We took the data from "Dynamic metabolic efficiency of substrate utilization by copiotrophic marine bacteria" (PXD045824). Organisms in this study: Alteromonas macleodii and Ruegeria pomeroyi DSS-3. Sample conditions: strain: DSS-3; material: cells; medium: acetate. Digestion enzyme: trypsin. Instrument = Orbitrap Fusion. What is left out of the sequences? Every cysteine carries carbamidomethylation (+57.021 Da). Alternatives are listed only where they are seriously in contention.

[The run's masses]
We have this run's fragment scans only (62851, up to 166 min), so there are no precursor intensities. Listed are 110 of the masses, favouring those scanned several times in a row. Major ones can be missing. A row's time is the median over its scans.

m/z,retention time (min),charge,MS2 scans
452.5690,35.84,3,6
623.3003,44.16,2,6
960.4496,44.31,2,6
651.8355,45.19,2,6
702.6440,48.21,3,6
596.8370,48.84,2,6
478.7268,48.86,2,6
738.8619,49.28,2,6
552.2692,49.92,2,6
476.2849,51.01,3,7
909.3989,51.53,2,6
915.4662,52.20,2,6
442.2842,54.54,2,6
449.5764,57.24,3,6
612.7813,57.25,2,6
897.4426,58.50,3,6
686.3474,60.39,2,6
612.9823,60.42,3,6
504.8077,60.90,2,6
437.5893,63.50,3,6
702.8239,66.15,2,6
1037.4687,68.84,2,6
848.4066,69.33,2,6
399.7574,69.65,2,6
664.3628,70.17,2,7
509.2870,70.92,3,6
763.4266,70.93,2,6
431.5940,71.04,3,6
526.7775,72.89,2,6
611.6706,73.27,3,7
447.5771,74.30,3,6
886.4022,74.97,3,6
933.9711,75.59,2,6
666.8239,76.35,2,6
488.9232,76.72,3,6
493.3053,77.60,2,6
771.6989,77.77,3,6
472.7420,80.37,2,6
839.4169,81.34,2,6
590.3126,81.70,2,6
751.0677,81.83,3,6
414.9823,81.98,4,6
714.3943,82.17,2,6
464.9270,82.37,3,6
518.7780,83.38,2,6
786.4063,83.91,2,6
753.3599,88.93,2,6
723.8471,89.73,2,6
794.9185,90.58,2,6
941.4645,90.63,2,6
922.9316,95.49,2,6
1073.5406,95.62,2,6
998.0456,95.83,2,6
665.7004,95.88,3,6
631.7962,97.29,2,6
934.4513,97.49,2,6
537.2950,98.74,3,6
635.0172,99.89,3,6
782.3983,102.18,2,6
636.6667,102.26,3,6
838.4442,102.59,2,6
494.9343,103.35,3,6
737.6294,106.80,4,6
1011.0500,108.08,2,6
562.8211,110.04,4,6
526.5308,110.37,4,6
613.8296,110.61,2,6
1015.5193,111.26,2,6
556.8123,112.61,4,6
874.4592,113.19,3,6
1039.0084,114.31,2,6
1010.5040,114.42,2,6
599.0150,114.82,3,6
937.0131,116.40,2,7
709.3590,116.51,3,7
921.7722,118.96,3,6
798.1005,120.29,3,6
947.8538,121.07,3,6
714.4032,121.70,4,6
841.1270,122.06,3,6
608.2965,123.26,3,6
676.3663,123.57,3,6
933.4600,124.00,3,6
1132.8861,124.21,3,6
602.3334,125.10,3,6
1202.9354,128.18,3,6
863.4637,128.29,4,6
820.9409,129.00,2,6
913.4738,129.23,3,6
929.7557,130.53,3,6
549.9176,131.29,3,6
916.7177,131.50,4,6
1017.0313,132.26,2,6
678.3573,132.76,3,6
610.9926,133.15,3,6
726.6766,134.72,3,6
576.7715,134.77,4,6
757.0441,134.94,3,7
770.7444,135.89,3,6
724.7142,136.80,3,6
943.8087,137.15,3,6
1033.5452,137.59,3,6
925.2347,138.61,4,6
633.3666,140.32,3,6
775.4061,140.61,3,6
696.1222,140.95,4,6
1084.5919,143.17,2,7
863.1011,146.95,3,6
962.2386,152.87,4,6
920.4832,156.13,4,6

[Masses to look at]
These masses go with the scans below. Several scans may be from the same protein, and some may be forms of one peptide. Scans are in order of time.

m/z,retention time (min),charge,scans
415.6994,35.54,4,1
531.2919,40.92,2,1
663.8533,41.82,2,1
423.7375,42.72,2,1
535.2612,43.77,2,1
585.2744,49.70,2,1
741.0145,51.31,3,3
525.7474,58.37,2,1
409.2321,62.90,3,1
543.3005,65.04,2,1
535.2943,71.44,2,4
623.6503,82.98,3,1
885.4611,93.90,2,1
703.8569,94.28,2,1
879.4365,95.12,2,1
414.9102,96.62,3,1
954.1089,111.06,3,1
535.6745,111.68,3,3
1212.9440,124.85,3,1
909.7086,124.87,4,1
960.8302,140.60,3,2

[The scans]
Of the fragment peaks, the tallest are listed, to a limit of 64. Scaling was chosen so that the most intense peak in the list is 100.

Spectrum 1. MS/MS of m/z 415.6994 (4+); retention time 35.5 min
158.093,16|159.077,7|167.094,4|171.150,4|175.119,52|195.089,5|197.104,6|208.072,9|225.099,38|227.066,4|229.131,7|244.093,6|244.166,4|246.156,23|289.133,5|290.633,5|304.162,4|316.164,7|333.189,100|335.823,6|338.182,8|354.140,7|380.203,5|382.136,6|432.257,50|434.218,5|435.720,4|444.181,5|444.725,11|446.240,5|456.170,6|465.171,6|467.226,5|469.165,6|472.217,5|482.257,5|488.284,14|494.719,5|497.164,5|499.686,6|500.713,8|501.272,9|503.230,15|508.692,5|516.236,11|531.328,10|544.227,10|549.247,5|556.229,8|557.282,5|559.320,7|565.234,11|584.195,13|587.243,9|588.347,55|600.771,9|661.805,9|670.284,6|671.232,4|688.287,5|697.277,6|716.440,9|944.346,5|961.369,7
Likeliest peptide: LSHEDDSCKGVVSAR
Match confidence: 0.99
Other possibilities: none
Annotated peaks:
333.189  y3
588.347  y6
175.119  y1
432.257  y4
225.099  internal-SH
246.156  y2
158.093  y1-17
516.236  y14(3+)
565.234  b10(2+)
531.328  y5
716.440  y7
661.805  y12(2+)
556.229  b10-18(2+)
338.182  b3
316.164  y3-17
159.077  internal-SA
229.131  y2-17
354.140  internal-SHE
469.165  internal-SHED
697.277  b6
197.104  internal-SH-28
382.136  internal-HED
497.164  internal-HEDD
289.133  internal-CK
944.346  b8
467.226  b4
472.217  b13(3+)
482.257  y9(2+)

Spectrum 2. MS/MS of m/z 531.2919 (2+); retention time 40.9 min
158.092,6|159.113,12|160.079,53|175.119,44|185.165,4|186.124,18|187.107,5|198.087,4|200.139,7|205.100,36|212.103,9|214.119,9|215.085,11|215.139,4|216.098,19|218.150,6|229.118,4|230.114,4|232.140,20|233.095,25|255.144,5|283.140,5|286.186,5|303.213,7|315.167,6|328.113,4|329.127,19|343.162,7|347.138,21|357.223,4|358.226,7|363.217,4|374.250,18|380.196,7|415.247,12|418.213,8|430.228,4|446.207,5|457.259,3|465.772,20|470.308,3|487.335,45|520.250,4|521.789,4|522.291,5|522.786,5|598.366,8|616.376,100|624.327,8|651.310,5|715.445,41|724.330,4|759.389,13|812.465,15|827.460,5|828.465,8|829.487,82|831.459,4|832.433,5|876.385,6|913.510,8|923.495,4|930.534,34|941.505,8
Likeliest peptide: MTNVELAKR
Match confidence: 0.99
Other possibilities: none
Annotated peaks:
616.376  y5
829.487  y7
487.335  y4
175.119  y1
715.445  y6
205.100  a2
930.534  y8
233.095  b2
347.138  b3
465.772  y8(2+)
329.127  b3-18
216.098  internal-TN
374.250  y3
186.124  internal-NV-28
812.465  y7-17
415.247  y7(2+)
215.085  b2-18
214.119  internal-NV
913.510  y8-17
418.213  a4
598.366  y5-18
303.213  y2
358.226  y6(2+)
200.139  internal-AK
343.162  internal-NVE
315.167  internal-TNV
158.092  y1-17
446.207  b4
286.186  y2-17
522.291  precursor-18(2+)
198.087  internal-TN-18
357.223  y3-17
229.118  internal-VE
457.259  y8-17(2+)
470.308  y4-17

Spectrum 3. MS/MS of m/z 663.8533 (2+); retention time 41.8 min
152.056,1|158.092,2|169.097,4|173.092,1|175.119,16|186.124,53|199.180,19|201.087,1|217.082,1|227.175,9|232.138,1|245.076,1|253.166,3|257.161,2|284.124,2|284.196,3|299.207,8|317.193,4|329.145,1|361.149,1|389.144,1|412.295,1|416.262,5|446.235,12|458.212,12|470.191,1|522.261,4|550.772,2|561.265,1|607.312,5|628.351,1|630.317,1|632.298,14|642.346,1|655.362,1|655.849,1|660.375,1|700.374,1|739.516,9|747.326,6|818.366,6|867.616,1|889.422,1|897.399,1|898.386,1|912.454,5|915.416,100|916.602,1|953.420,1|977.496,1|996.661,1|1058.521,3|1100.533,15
Likeliest peptide: ILGKPADADEAAR
Match confidence: 0.99
Other possibilities: none
Annotated peaks:
915.416  y9
186.124  internal-GK
199.180  a2
175.119  y1
1100.533  y11
632.298  y6
458.212  y9(2+)
446.235  y4
227.175  b2
299.207  internal-LGK
747.326  y7
818.366  y8
607.312  y12(2+)
169.097  internal-PA
317.193  y3
522.261  y10(2+)
284.196  b3
158.092  y1-17
284.124  internal-PAD
550.772  y11(2+)
470.191  internal-PADAD
217.082  internal-DE-28
173.092  internal-EA-28
898.386  y9-17
245.076  internal-DE
201.087  internal-EA
897.399  y9-18
412.295  b4
561.265  y5

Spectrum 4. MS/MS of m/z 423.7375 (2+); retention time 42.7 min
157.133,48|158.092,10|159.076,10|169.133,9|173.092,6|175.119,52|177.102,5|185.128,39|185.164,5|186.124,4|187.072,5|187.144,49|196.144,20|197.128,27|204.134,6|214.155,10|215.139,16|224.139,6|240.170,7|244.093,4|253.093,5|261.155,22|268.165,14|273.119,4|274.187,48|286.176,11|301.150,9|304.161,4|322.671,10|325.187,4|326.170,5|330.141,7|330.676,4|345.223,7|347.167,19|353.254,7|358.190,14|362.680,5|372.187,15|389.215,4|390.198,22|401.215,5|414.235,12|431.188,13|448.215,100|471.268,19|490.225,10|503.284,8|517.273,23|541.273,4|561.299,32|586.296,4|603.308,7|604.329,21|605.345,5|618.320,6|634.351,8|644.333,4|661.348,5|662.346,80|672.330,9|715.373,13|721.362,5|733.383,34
Likeliest peptide: LATITGDR
Match confidence: 0.99
Other possibilities: none
Annotated peaks:
448.215  y4
662.346  y6
175.119  y1
187.144  internal-TI-28
157.133  a2
185.128  b2
733.383  y7
561.299  y5
197.128  internal-TI-18
347.167  y3
215.139  internal-TI
268.165  b3-18
358.190  y7-18(2+)
715.373  y7-18
431.188  y4-17
286.176  b3
158.092  y1-17
322.671  y6-18(2+)
159.076  internal-TG
330.141  y3-17
173.092  internal-AT
273.119  y2-17
644.333  y6-18
Likely co-fragmented peptide: QITIEGGK, 2+, precursor 423.24. Ions: y2 204.134, y3 261.155, y4 390.198, y5 503.284, y6 604.329

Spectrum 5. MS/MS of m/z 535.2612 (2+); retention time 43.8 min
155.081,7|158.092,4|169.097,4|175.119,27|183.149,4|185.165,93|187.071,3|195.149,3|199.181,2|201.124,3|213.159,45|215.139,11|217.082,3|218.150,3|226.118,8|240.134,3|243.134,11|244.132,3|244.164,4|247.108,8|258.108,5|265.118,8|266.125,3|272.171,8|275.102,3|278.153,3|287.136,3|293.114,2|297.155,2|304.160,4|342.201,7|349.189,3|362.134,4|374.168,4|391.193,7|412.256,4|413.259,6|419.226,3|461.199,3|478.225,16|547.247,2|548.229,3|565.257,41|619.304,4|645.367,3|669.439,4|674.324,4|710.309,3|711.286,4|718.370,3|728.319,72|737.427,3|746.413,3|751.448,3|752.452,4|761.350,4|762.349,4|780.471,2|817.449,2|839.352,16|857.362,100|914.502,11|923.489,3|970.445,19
Likeliest peptide: VLEYSSSER
Match confidence: 0.99
Other possibilities: none
Annotated peaks:
857.362  y7
185.165  a2
728.319  y6
213.159  b2
565.257  y5
175.119  y1
970.445  y8
478.225  y4
839.352  y7-18
243.134  internal-LE
215.139  internal-LE-28
265.118  internal-EY-28
342.201  b3
391.193  y3
158.092  y1-17
374.168  y3-17
711.286  y6-17
304.160  y2
548.229  y5-17
461.199  y4-17
710.309  y6-18
195.149  b2-18
287.136  y2-17
275.102  internal-EY-18
217.082  internal-SE
293.114  internal-EY
547.247  y5-18

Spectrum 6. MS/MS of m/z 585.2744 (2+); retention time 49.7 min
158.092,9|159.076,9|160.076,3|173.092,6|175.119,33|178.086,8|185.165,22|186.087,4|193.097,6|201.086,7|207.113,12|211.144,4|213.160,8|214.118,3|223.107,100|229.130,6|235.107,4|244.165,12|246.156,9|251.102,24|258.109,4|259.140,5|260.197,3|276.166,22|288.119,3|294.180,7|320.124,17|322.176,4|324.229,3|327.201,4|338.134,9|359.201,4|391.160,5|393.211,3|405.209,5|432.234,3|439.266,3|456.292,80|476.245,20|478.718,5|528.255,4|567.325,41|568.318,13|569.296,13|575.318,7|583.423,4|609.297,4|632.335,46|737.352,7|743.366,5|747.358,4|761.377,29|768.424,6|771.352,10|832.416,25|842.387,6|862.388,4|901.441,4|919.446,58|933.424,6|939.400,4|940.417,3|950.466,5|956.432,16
Likeliest peptide: SYSAEGVAETR
Match confidence: 0.99
Other possibilities: none
Annotated peaks:
223.107  a2
919.446  y9
632.335  y6
175.119  y1
761.377  y7
832.416  y8
251.102  b2
276.166  y2
476.245  y4
320.124  b3-18
338.134  b3
158.092  y1-17
159.076  internal-SA
201.086  internal-AE
575.318  y5
173.092  internal-AE-28
405.209  y3
391.160  b4-18
743.366  y7-18
259.140  y2-17
901.441  y9-18
258.109  internal-AEG
288.119  internal-SAE
Likely co-fragmented peptide: LVNASDHWAR, 2+, precursor 584.80. Ions: b2 213.160, y2 246.156, b3 327.201, y3 432.234, y4 569.296, b7 737.352, y6 771.352, y7 842.387, y8 956.432

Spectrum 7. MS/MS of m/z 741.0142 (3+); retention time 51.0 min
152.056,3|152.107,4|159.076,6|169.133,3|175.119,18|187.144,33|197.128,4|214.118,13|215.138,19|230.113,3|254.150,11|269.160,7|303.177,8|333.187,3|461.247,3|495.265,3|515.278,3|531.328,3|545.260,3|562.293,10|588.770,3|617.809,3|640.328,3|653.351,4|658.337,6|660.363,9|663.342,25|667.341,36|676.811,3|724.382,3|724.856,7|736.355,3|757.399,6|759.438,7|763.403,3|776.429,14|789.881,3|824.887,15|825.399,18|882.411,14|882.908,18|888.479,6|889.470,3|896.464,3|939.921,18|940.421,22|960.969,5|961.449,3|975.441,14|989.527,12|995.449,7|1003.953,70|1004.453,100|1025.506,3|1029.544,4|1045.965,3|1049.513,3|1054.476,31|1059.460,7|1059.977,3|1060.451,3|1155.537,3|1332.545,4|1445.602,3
Likeliest peptide: LTGADDAERGGESGEITTQSAR
Match confidence: 0.99
Other possibilities: none
Annotated peaks:
1004.453  y20(2+)+i
1003.953  y20(2+)
187.144  a2
1054.476  y21(2+)
663.342  y6
940.421  y18(2+)+i
215.138  b2
175.119  y1
882.908  y17(2+)+i
939.921  y18(2+)
824.887  y16(2+)
776.429  y7
882.411  y17(2+)
975.441  y19(2+)
254.150  b3-18
562.293  y5
724.856  y14(2+)
995.449  y20-17(2+)
159.076  internal-TG
197.128  b2-18
1049.513  y10
545.260  y5-17
1045.965  y21-17(2+)
461.247  y4
230.113  internal-TQ
333.187  y3
1445.602  b15
Likely co-fragmented peptide: AAALEETAAGHVNAR, 2+, precursor 740.88. Ions: b3 214.118, y6 653.351, y7 724.382, y9 896.464, y10 1025.506

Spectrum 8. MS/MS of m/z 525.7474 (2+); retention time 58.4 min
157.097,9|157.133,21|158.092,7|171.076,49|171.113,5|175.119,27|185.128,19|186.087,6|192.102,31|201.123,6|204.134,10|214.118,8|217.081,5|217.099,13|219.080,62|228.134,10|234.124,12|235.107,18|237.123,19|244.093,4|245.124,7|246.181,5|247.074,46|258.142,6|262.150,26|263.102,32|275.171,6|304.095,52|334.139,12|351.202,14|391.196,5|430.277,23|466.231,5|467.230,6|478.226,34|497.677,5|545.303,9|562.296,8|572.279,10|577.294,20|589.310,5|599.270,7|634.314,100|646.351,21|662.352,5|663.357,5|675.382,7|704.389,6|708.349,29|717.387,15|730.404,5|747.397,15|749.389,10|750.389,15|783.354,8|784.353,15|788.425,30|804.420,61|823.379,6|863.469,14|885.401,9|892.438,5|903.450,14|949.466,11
Likeliest peptide: DMGLGVSESR
Match confidence: 0.99
Other possibilities: none
Annotated peaks:
634.314  y6
219.080  a2
804.420  y8
304.095  b3
247.074  b2
478.226  y4
175.119  y1
262.150  y2
577.294  y5
747.397  y7
228.134  internal-GLG
157.097  internal-GV
158.092  y1-17
245.124  y2-17
171.113  internal-GL
217.081  internal-SE
391.196  y3

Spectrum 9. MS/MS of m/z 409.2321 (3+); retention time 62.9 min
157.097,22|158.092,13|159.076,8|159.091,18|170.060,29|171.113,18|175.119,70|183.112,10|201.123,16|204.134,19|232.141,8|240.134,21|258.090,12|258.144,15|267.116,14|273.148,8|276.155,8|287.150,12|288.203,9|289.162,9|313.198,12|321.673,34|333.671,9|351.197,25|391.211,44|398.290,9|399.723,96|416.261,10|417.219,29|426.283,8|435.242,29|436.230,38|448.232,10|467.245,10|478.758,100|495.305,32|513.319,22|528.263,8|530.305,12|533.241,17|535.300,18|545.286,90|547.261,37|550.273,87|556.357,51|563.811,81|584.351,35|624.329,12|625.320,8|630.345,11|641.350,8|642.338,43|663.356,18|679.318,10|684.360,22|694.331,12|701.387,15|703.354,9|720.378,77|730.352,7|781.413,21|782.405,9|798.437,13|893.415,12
Likeliest peptide: no reliable match

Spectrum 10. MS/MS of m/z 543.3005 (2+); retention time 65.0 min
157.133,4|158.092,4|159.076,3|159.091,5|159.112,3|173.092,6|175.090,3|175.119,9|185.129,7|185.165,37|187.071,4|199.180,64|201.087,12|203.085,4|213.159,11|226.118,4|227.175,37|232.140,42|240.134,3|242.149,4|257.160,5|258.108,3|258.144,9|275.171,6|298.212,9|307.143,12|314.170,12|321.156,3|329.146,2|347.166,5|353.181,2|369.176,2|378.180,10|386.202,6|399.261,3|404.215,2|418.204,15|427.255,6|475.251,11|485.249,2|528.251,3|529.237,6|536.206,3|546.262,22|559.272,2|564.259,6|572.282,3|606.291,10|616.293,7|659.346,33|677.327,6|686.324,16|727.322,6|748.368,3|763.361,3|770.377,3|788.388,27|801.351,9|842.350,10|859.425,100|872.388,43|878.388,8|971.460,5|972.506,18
Likeliest peptide: ILAELQADGR
Match confidence: 0.99
Other possibilities: none
Annotated peaks:
859.425  y8
199.180  a2
232.140  y2
227.175  b2
659.346  y6
788.388  y7
546.262  y5
972.506  y9
418.204  y4
201.087  internal-AE
314.170  internal-LAE
175.119  y1
298.212  b3
185.129  internal-LA
427.255  b4
529.237  y5-17
173.092  internal-AE-28
347.166  y3
157.133  internal-LA-28
242.149  internal-LQ
158.092  y1-17
187.071  internal-AD
770.377  y7-18
159.076  internal-AD-28
528.251  y5-18
399.261  a4
Likely co-fragmented peptide: LVADNSFYR, 2+, precursor 542.77. Ions: b2 213.159, y3 485.249, y4 572.282, y5 686.324, y6 801.351, y7 872.388, y8 971.460

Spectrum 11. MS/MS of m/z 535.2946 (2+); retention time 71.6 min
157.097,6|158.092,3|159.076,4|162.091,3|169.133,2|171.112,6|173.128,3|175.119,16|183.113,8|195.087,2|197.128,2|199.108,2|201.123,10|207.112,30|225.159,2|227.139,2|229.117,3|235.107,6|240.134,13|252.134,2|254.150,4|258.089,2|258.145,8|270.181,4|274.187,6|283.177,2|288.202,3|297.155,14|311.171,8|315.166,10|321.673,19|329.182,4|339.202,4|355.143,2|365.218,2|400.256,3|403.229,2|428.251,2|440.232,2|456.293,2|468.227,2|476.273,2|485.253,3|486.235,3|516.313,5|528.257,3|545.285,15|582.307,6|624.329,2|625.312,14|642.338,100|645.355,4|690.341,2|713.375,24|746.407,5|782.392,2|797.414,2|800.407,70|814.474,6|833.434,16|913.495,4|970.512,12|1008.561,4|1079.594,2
Likeliest peptide: VGISAPPCLR
Match confidence: 0.99
Other possibilities: none
Annotated peaks:
642.338  y5
800.407  y7
713.375  y6
321.673  y5(2+)
175.119  y1
545.285  y4
625.312  y5-17
240.134  internal-GIS-18
970.512  y9
201.123  internal-IS
183.113  internal-IS-18
258.145  internal-GIS
157.097  b2
171.112  internal-GI
329.182  internal-GISA
159.076  internal-SA
270.181  b3
913.495  y8
339.202  b4-18
158.092  y1-17
528.257  y4-17
400.256  a5
173.128  internal-IS-28
288.202  y2
468.227  internal-PPCL
782.392  b8
428.251  b5
355.143  internal-PPC
258.089  internal-PC

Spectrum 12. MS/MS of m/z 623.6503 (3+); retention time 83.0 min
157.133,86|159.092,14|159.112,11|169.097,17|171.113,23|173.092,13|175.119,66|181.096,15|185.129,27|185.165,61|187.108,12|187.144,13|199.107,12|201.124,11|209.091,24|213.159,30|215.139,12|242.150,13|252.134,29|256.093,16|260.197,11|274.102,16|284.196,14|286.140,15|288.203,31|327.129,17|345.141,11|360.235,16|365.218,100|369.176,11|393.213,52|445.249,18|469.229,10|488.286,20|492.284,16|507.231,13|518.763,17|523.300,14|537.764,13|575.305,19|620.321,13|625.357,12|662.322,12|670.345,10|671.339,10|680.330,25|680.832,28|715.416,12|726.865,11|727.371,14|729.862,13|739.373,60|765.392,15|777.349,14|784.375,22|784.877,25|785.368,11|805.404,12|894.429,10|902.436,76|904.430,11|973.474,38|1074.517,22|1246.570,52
Likeliest peptide: EPAIVLGDTAYDTYGKR
Match confidence: 0.99
Other possibilities: none
Annotated peaks:
902.436  y7
175.119  y1
739.373  y6
393.213  b4-18
1246.570  y11
973.474  y8
680.832  y12(2+)+i
680.330  y12(2+)
209.091  b2-18
1074.517  y9
492.284  b5-18
360.235  y3
256.093  internal-GDT-18
274.102  internal-GDT
286.140  internal-LGD
523.300  y4
284.196  internal-AIV
537.764  y9(2+)
729.862  y13(2+)
199.107  a2
345.141  internal-GDTA

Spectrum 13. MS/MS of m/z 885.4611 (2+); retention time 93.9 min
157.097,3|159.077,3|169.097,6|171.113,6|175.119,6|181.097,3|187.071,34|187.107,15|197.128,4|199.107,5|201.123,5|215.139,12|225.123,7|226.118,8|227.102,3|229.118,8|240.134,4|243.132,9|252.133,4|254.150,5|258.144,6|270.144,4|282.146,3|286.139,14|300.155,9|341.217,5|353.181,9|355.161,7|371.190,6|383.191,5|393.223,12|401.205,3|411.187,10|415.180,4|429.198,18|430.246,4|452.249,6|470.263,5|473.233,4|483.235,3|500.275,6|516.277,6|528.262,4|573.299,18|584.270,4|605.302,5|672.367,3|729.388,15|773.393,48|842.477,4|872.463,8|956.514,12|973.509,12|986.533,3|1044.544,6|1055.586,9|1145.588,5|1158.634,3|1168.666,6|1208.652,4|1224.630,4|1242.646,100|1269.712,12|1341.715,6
Likeliest peptide: ELGEVPTATVPAPDFAR
Match confidence: 0.90
Other possibilities: none
Annotated peaks:
1242.646  y12
773.393  y7
187.071  internal-GE
573.299  y11(2+)
429.198  b4
286.139  internal-GEV
215.139  a2
393.223  y3
973.509  y9
411.187  b4-18
300.155  b3
243.132  b2
872.463  y8
229.118  internal-EV
225.123  b2-18
1044.544  y10
371.190  internal-PTAT
175.119  y1
1341.715  y13
169.097  internal-PA
171.113  internal-LG
500.275  a5
383.191  internal-GEVP
199.107  internal-PT
470.263  internal-PTATV
605.302  y5
1145.588  y11
201.123  internal-TV
528.262  b5
1224.630  y12-18
252.133  internal-PTA-18
270.144  internal-PTA
197.128  internal-VP
159.077  internal-GE-28
282.146  b3-18
181.097  internal-PT-18
401.205  a4

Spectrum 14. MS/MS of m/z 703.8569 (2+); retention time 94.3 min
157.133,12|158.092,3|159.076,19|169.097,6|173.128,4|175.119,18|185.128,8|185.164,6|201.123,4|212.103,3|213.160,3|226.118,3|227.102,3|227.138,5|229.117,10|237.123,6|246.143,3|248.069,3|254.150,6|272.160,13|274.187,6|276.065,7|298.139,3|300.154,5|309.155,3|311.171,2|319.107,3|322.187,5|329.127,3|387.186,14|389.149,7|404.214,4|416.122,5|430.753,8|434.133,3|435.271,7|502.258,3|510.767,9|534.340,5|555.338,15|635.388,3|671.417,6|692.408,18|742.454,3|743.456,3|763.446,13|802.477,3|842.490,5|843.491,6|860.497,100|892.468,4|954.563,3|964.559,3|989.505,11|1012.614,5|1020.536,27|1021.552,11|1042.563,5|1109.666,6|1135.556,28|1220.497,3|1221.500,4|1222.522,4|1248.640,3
Likeliest peptide: SALDCPAGTVLFR
Match confidence: 0.99
Other possibilities: none
Annotated peaks:
860.497  y8
1135.556  y10
1020.536  y9
159.076  b2
692.408  y6
175.119  y1
387.186  b4
272.160  b3
763.446  y7
157.133  internal-AL-28
229.117  internal-LD
510.767  y9(2+)
430.753  y8(2+)
185.128  internal-AL
389.149  internal-LDC
276.065  internal-DC
435.271  y3
185.164  internal-VL-28
169.097  internal-PA
254.150  b3-18
842.490  y8-18
322.187  y2
300.154  internal-ALD
534.340  y4
201.123  internal-TV
173.128  internal-TV-28
213.160  internal-VL
635.388  y5
226.118  internal-PAG
329.127  internal-CPA
1248.640  y11
248.069  internal-DC-28
502.258  y9-17(2+)
158.092  y1-17

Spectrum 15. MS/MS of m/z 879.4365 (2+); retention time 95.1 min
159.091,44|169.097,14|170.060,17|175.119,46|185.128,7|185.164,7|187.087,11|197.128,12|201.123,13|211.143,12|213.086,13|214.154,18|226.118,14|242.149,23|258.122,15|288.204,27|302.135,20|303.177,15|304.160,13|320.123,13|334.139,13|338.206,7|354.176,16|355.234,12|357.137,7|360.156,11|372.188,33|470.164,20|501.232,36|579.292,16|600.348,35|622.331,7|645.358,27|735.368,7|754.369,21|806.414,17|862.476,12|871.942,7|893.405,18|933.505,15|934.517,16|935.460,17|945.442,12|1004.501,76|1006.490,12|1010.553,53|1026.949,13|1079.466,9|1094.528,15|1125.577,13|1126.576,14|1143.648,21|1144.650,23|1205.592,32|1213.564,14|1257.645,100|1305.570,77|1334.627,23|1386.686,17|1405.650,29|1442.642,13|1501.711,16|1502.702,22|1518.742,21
Likeliest peptide: GAKDEPGVPFDVLEER
Match confidence: 0.90
Other possibilities: none
Annotated peaks:
1257.645  y11
1004.501  y8
175.119  y1
501.232  b5
372.188  b4
645.358  y5
754.369  b8
1386.686  y12
806.414  y14-18(2+)
1501.711  y13
354.176  b4-18
304.160  y2
360.156  internal-PFD

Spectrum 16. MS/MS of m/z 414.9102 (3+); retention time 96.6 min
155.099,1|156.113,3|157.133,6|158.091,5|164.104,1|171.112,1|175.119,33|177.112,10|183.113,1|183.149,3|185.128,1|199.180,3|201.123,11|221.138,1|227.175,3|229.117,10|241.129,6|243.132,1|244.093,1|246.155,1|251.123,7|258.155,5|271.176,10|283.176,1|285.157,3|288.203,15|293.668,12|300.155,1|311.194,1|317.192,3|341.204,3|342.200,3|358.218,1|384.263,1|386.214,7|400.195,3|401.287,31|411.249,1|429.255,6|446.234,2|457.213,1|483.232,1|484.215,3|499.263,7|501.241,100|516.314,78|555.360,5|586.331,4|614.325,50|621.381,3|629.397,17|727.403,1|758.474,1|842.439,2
Likeliest peptide: TRQDLIDLLR
Match confidence: 0.99
Other possibilities: none
Annotated peaks:
501.241  b4
516.314  y4
614.325  b5
175.119  y1
401.287  y3
629.397  y5
288.203  y2
201.123  internal-DL-28
229.117  internal-DL
271.176  y2-17
251.123  b4(2+)
386.214  b3
241.129  b2-17
429.255  y7(2+)
158.091  y1-17
258.155  b2
586.331  a5
484.215  b4-17
199.180  internal-LI-28
400.195  internal-RQD
342.200  internal-DLI
227.175  internal-LI
842.439  b7
384.263  y3-17
244.093  internal-QD
358.218  a3
483.232  b4-18
727.403  b6

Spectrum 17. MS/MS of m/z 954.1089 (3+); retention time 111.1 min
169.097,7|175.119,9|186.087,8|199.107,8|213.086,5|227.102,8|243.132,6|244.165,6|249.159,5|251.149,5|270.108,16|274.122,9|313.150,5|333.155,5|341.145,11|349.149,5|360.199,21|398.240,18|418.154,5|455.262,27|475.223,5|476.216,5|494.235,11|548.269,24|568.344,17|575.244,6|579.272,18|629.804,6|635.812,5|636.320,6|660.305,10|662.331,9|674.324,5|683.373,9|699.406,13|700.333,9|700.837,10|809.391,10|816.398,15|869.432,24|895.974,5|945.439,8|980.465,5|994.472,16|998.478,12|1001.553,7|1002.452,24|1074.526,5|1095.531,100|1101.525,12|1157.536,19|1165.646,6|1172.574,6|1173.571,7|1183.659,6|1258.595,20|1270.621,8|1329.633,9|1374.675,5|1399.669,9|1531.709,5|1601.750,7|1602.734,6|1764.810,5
Likeliest peptide: LHDQPAFGQYIEMAYPEGEDLGPGPK picked at isotope +1
Match confidence: 0.99
Other possibilities: none
Annotated peaks:
1095.531  y11
455.262  y5
548.269  y11(2+)
869.432  y9
1258.595  y12
1157.536  b10
398.240  y4
579.272  b10(2+)
568.344  y6
994.472  b9
998.478  y10
341.145  internal-DQP
494.235  b4
809.391  b7
700.837  b12(2+)+i
1399.669  b12
1329.633  y13
683.373  y7
700.333  b12(2+)
662.331  b6
186.087  internal-GQ
1270.621  b11
227.102  internal-PE
199.107  internal-PE-28
1601.750  b14
169.097  internal-PA
636.320  b11(2+)+i
243.132  internal-IE
629.804  y12(2+)
244.165  y2
1764.810  b15
635.812  b11(2+)
980.465  y10-18
349.149  internal-GQY
251.149  b2
333.155  internal-FGQ

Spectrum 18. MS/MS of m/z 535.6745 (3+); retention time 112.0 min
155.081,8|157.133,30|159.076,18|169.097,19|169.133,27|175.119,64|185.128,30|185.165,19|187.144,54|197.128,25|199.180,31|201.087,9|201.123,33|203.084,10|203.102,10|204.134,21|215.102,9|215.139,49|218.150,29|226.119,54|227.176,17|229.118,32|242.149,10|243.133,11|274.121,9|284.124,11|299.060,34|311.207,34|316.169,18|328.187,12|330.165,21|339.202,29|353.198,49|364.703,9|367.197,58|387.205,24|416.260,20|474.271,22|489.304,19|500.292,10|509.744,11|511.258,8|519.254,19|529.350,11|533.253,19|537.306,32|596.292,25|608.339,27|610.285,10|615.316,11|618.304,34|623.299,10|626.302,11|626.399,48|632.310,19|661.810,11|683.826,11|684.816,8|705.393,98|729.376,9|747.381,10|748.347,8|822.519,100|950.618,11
Likeliest peptide: LTLDVLKPVPLAGIR
Match confidence: 0.99
Other possibilities: none
Annotated peaks:
822.519  y8
175.119  y1
187.144  a2
215.139  b2
626.399  y6
339.202  internal-PLAG
197.128  b2-18
330.165  internal-TLD
416.260  y4
328.187  internal-LDV
950.618  y9
529.350  y5
242.149  internal-LAG
Likely co-fragmented peptide: IAMALVEAVPAGIYGK, 3+, precursor 534.97. Ions: b2 185.128, y2 204.134, b3 316.169, y3 367.197, b4 387.205, b5 500.292, y5 537.306, y6 608.339, y7 705.393

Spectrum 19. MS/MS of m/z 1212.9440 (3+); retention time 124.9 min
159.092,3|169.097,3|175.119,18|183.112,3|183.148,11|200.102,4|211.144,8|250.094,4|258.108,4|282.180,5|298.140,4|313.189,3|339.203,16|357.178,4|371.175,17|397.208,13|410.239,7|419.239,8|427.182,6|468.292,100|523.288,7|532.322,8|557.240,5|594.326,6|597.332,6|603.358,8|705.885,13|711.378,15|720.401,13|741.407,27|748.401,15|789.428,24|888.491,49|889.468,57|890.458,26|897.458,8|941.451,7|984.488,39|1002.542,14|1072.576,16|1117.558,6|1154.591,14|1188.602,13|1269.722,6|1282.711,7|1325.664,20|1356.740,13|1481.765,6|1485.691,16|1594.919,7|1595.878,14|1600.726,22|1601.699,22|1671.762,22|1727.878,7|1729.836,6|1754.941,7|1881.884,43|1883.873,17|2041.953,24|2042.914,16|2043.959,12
Likeliest peptide: APHLLAGEVPSPIQAICPLADCGNGISWNEPPVR picked at isotope +1
Match confidence: 0.99
Other possibilities: none
Annotated peaks:
468.292  y4
888.491  b9
1881.884  y17
984.488  y8
741.407  b15(2+)
789.428  b8
1671.762  y15
1600.726  y14
1325.664  y12
175.119  y1
371.175  internal-ICP
1072.576  b11
1485.691  y13
339.203  internal-PIQ
711.378  y6
1154.591  y10
397.208  internal-PLAD
705.885  b14(2+)
183.148  internal-PI-28
897.458  y7
419.239  b4
532.322  b5
603.358  b6
211.144  internal-PI
523.288  internal-PSPIQ
1282.711  b13
410.239  internal-PIQA
1754.941  b17
941.451  y17(2+)
594.326  internal-PSPIQA
597.332  y5
557.240  internal-PLADC
282.180  internal-PLA
200.102  internal-QA
357.178  internal-AGEV
258.108  internal-AGE
169.097  b2
159.092  immonium W

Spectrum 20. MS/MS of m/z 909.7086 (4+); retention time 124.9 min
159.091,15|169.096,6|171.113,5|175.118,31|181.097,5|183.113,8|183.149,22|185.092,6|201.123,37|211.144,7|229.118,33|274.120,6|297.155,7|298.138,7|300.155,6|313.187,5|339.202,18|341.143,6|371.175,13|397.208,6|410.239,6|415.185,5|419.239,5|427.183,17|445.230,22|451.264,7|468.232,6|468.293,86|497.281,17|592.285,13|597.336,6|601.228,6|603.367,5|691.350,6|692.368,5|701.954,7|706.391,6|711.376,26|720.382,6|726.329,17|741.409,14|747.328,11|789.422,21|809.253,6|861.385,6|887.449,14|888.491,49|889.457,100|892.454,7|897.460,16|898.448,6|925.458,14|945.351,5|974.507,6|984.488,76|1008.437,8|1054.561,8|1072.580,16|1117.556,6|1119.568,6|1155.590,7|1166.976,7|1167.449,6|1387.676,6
Likeliest peptide: APHLLAGEVPSPIQAICPLADCGNGISWNEPPVR
Match confidence: 0.90
Other possibilities: none
Annotated peaks:
468.293  y4
984.488  y8
888.491  b9
201.123  internal-IS
229.118  internal-EV
175.118  y1
711.376  y6
183.149  internal-PI-28
789.422  b8
339.202  internal-PIQ
897.460  y7
1072.580  b11
159.091  immonium W
741.409  b15(2+)
371.175  internal-ICP
1054.561  b11-18
183.113  internal-IS-18
211.144  internal-PI
451.264  y4-17
185.092  internal-PS
300.155  internal-LAD
410.239  internal-PIQA
397.208  internal-PLAD
274.120  internal-IC
597.336  y5
974.507  b19-17(2+)
341.143  internal-NEP
169.096  b2
313.187  internal-IQA
171.113  internal-GI
603.367  b6
419.239  b4

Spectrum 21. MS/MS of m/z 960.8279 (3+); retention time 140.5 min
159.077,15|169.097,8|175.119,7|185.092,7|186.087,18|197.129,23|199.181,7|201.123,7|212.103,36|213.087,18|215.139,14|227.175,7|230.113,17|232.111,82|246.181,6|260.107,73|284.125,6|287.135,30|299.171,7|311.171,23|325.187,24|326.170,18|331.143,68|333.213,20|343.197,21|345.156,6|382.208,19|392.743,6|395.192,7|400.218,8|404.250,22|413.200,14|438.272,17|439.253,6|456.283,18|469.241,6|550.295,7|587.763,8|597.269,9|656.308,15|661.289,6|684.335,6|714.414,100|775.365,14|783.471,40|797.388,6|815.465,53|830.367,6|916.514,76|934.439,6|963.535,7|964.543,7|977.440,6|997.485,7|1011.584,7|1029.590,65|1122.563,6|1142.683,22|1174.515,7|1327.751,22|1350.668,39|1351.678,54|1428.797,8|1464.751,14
Likeliest peptide: CVAPDLSSFQSFLTGQLLTTPNVASVK
Match confidence: 0.99
Other possibilities: none
Annotated peaks:
714.414  y7
232.111  a2
916.514  y9
260.107  b2
331.143  b3
1029.590  y10
815.465  y8
212.103  internal-PN
287.135  internal-TGQ
311.171  internal-PNV
197.129  internal-LT-18
1142.683  y11
1327.751  y13
404.250  y4
333.213  y3
382.208  internal-PNVA
326.170  internal-PDL
213.087  internal-PD
186.087  internal-GQ
159.077  internal-TG
656.308  b6
413.200  internal-PDLS
215.139  internal-LT
1428.797  y14
400.218  internal-LTGQ
169.097  internal-AP
299.171  internal-GQL
1011.584  y10-18
1174.515  b11-18
185.092  internal-PD-28
199.181  internal-LL-28
227.175  internal-LL
201.123  internal-LS
469.241  internal-PNVAS
284.125  internal-APD
977.440  b9
246.181  y2
830.367  b8
Likely co-fragmented peptide: QTIILPANALEAFGDAFK, 2+, precursor 960.02. Ions: b2 230.113, b3 343.197, b4 456.283, y6 684.335, y13 1350.668

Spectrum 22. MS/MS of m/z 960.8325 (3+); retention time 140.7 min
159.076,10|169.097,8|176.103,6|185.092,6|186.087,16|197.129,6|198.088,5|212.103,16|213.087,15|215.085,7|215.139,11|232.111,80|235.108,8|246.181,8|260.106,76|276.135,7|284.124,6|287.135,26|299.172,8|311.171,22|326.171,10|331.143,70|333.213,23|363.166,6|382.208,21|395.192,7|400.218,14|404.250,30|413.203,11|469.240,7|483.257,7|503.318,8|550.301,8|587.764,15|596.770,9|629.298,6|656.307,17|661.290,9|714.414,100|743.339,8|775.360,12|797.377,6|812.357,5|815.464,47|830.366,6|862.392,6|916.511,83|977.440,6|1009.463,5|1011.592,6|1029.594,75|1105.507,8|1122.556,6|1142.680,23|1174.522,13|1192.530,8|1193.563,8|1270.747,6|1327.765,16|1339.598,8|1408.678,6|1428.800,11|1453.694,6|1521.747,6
The same precursor as scan 21 and at about the same time. Shared peaks include scan 21's y4, y7, y8, y9, y10, y11, y13 and y14.
Likeliest peptide: CVAPDLSSFQSFLTGQLLTTPNVASVK
Match confidence: 0.99
Other possibilities: none
Annotated peaks:
714.414  y7
916.511  y9
232.111  a2
260.106  b2
1029.594  y10
331.143  b3
815.464  y8
404.250  y4
287.135  internal-TGQ
333.213  y3
1142.680  y11
311.171  internal-PNV
382.208  internal-PNVA
656.307  b6
212.103  internal-PN
186.087  internal-GQ
1327.765  y13
213.087  internal-PD
400.218  internal-LTGQ
1174.522  b11-18
413.203  internal-PDLS
1428.800  y14
215.139  internal-LT
159.076  internal-TG
326.171  internal-PDL
235.108  internal-SF
1105.507  b10
743.339  b7
1339.598  b12
503.318  y5
1192.530  b11
299.172  internal-GQL
246.181  y2
169.097  internal-AP
469.240  internal-PNVAS
276.135  internal-FQ
977.440  b9
1270.747  y12
363.166  internal-SFQ
830.366  b8
284.124  internal-APD
185.092  internal-PD-28
1011.592  y10-18
197.129  internal-LT-18
812.357  b8-18

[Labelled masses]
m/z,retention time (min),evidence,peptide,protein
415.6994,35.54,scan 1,LSHEDDSCKGVVSAR,Lipoprotein (Q5LTT1)
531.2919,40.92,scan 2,MTNVELAKR,"Leucine-responsive regulatory protein, putative (Q5LUZ8)"
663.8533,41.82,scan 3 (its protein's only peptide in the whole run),ILGKPADADEAAR,SPOA0078 (rests on one peptide)
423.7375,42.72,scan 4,LATITGDR,Lipoprotein (Q5LTT1)
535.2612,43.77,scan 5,VLEYSSSER,Lipoprotein (Q5LTT1)
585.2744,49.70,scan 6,SYSAEGVAETR,Cyclic nucleotide-binding protein (Q5LWE7)
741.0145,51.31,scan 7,LTGADDAERGGESGEITTQSAR,Lipoprotein (Q5LTT1)
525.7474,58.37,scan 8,DMGLGVSESR,Lipoprotein (Q5LTT1)
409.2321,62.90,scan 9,unknown,-
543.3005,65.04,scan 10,ILAELQADGR,"Leucine-responsive regulatory protein, putative (Q5LUZ8)"
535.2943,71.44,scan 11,VGISAPPCLR,"Leucine-responsive regulatory protein, putative (Q5LUZ8)"
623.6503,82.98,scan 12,EPAIVLGDTAYDTYGKR,Lipoprotein (Q5LTT1)
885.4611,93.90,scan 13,ELGEVPTATVPAPDFAR,Thioesterase family protein (Q5LV22)
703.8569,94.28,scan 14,SALDCPAGTVLFR,Cyclic nucleotide-binding protein (Q5LWE7)
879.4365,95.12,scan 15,GAKDEPGVPFDVLEER,"Leucine-responsive regulatory protein, putative (Q5LUZ8)"
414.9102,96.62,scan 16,TRQDLIDLLR,ABC transporter substrate-binding protein (Q5LWY1)
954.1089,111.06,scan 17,LHDQPAFGQYIEMAYPEGEDLGPGPK picked at isotope +1,Thioesterase family protein (Q5LV22)
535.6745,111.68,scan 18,LTLDVLKPVPLAGIR,Thioesterase family protein (Q5LV22)
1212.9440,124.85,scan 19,APHLLAGEVPSPIQAICPLADCGNGISWNEPPVR picked at isotope +1,Thioesterase family protein (Q5LV22)
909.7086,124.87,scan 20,APHLLAGEVPSPIQAICPLADCGNGISWNEPPVR,Thioesterase family protein (Q5LV22)
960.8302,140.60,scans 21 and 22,CVAPDLSSFQSFLTGQLLTTPNVASVK,"Leucine-responsive regulatory protein, putative (Q5LUZ8)"

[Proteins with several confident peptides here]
- Scans 1, 4, 5, 7, 8 and 12: 6 peptides of Lipoprotein (SPO1331, Q5LTT1). These scans cover residues 39-55, 64-71, 149-157 and 326-372 of its 428 residues.
- Scans 2, 10, 11, 15, 21 and 22: 5 peptides of Leucine-responsive regulatory protein, putative (SPO0904, Q5LUZ8). These scans cover residues 13-41, 113-139 and 146-161 of its 166 residues.
- Scans 6 and 14: 2 peptides of Cyclic nucleotide-binding protein (SPO0395, Q5LWE7). These scans cover residues 2-14 and 65-75 of its 194 residues.
- Scans 13, 17, 18, 19 and 20: 4 peptides of Thioesterase family protein (SPO0880, Q5LV22). These scans cover residues 56-70, 109-125, 137-162 and 168-201 of its 263 residues.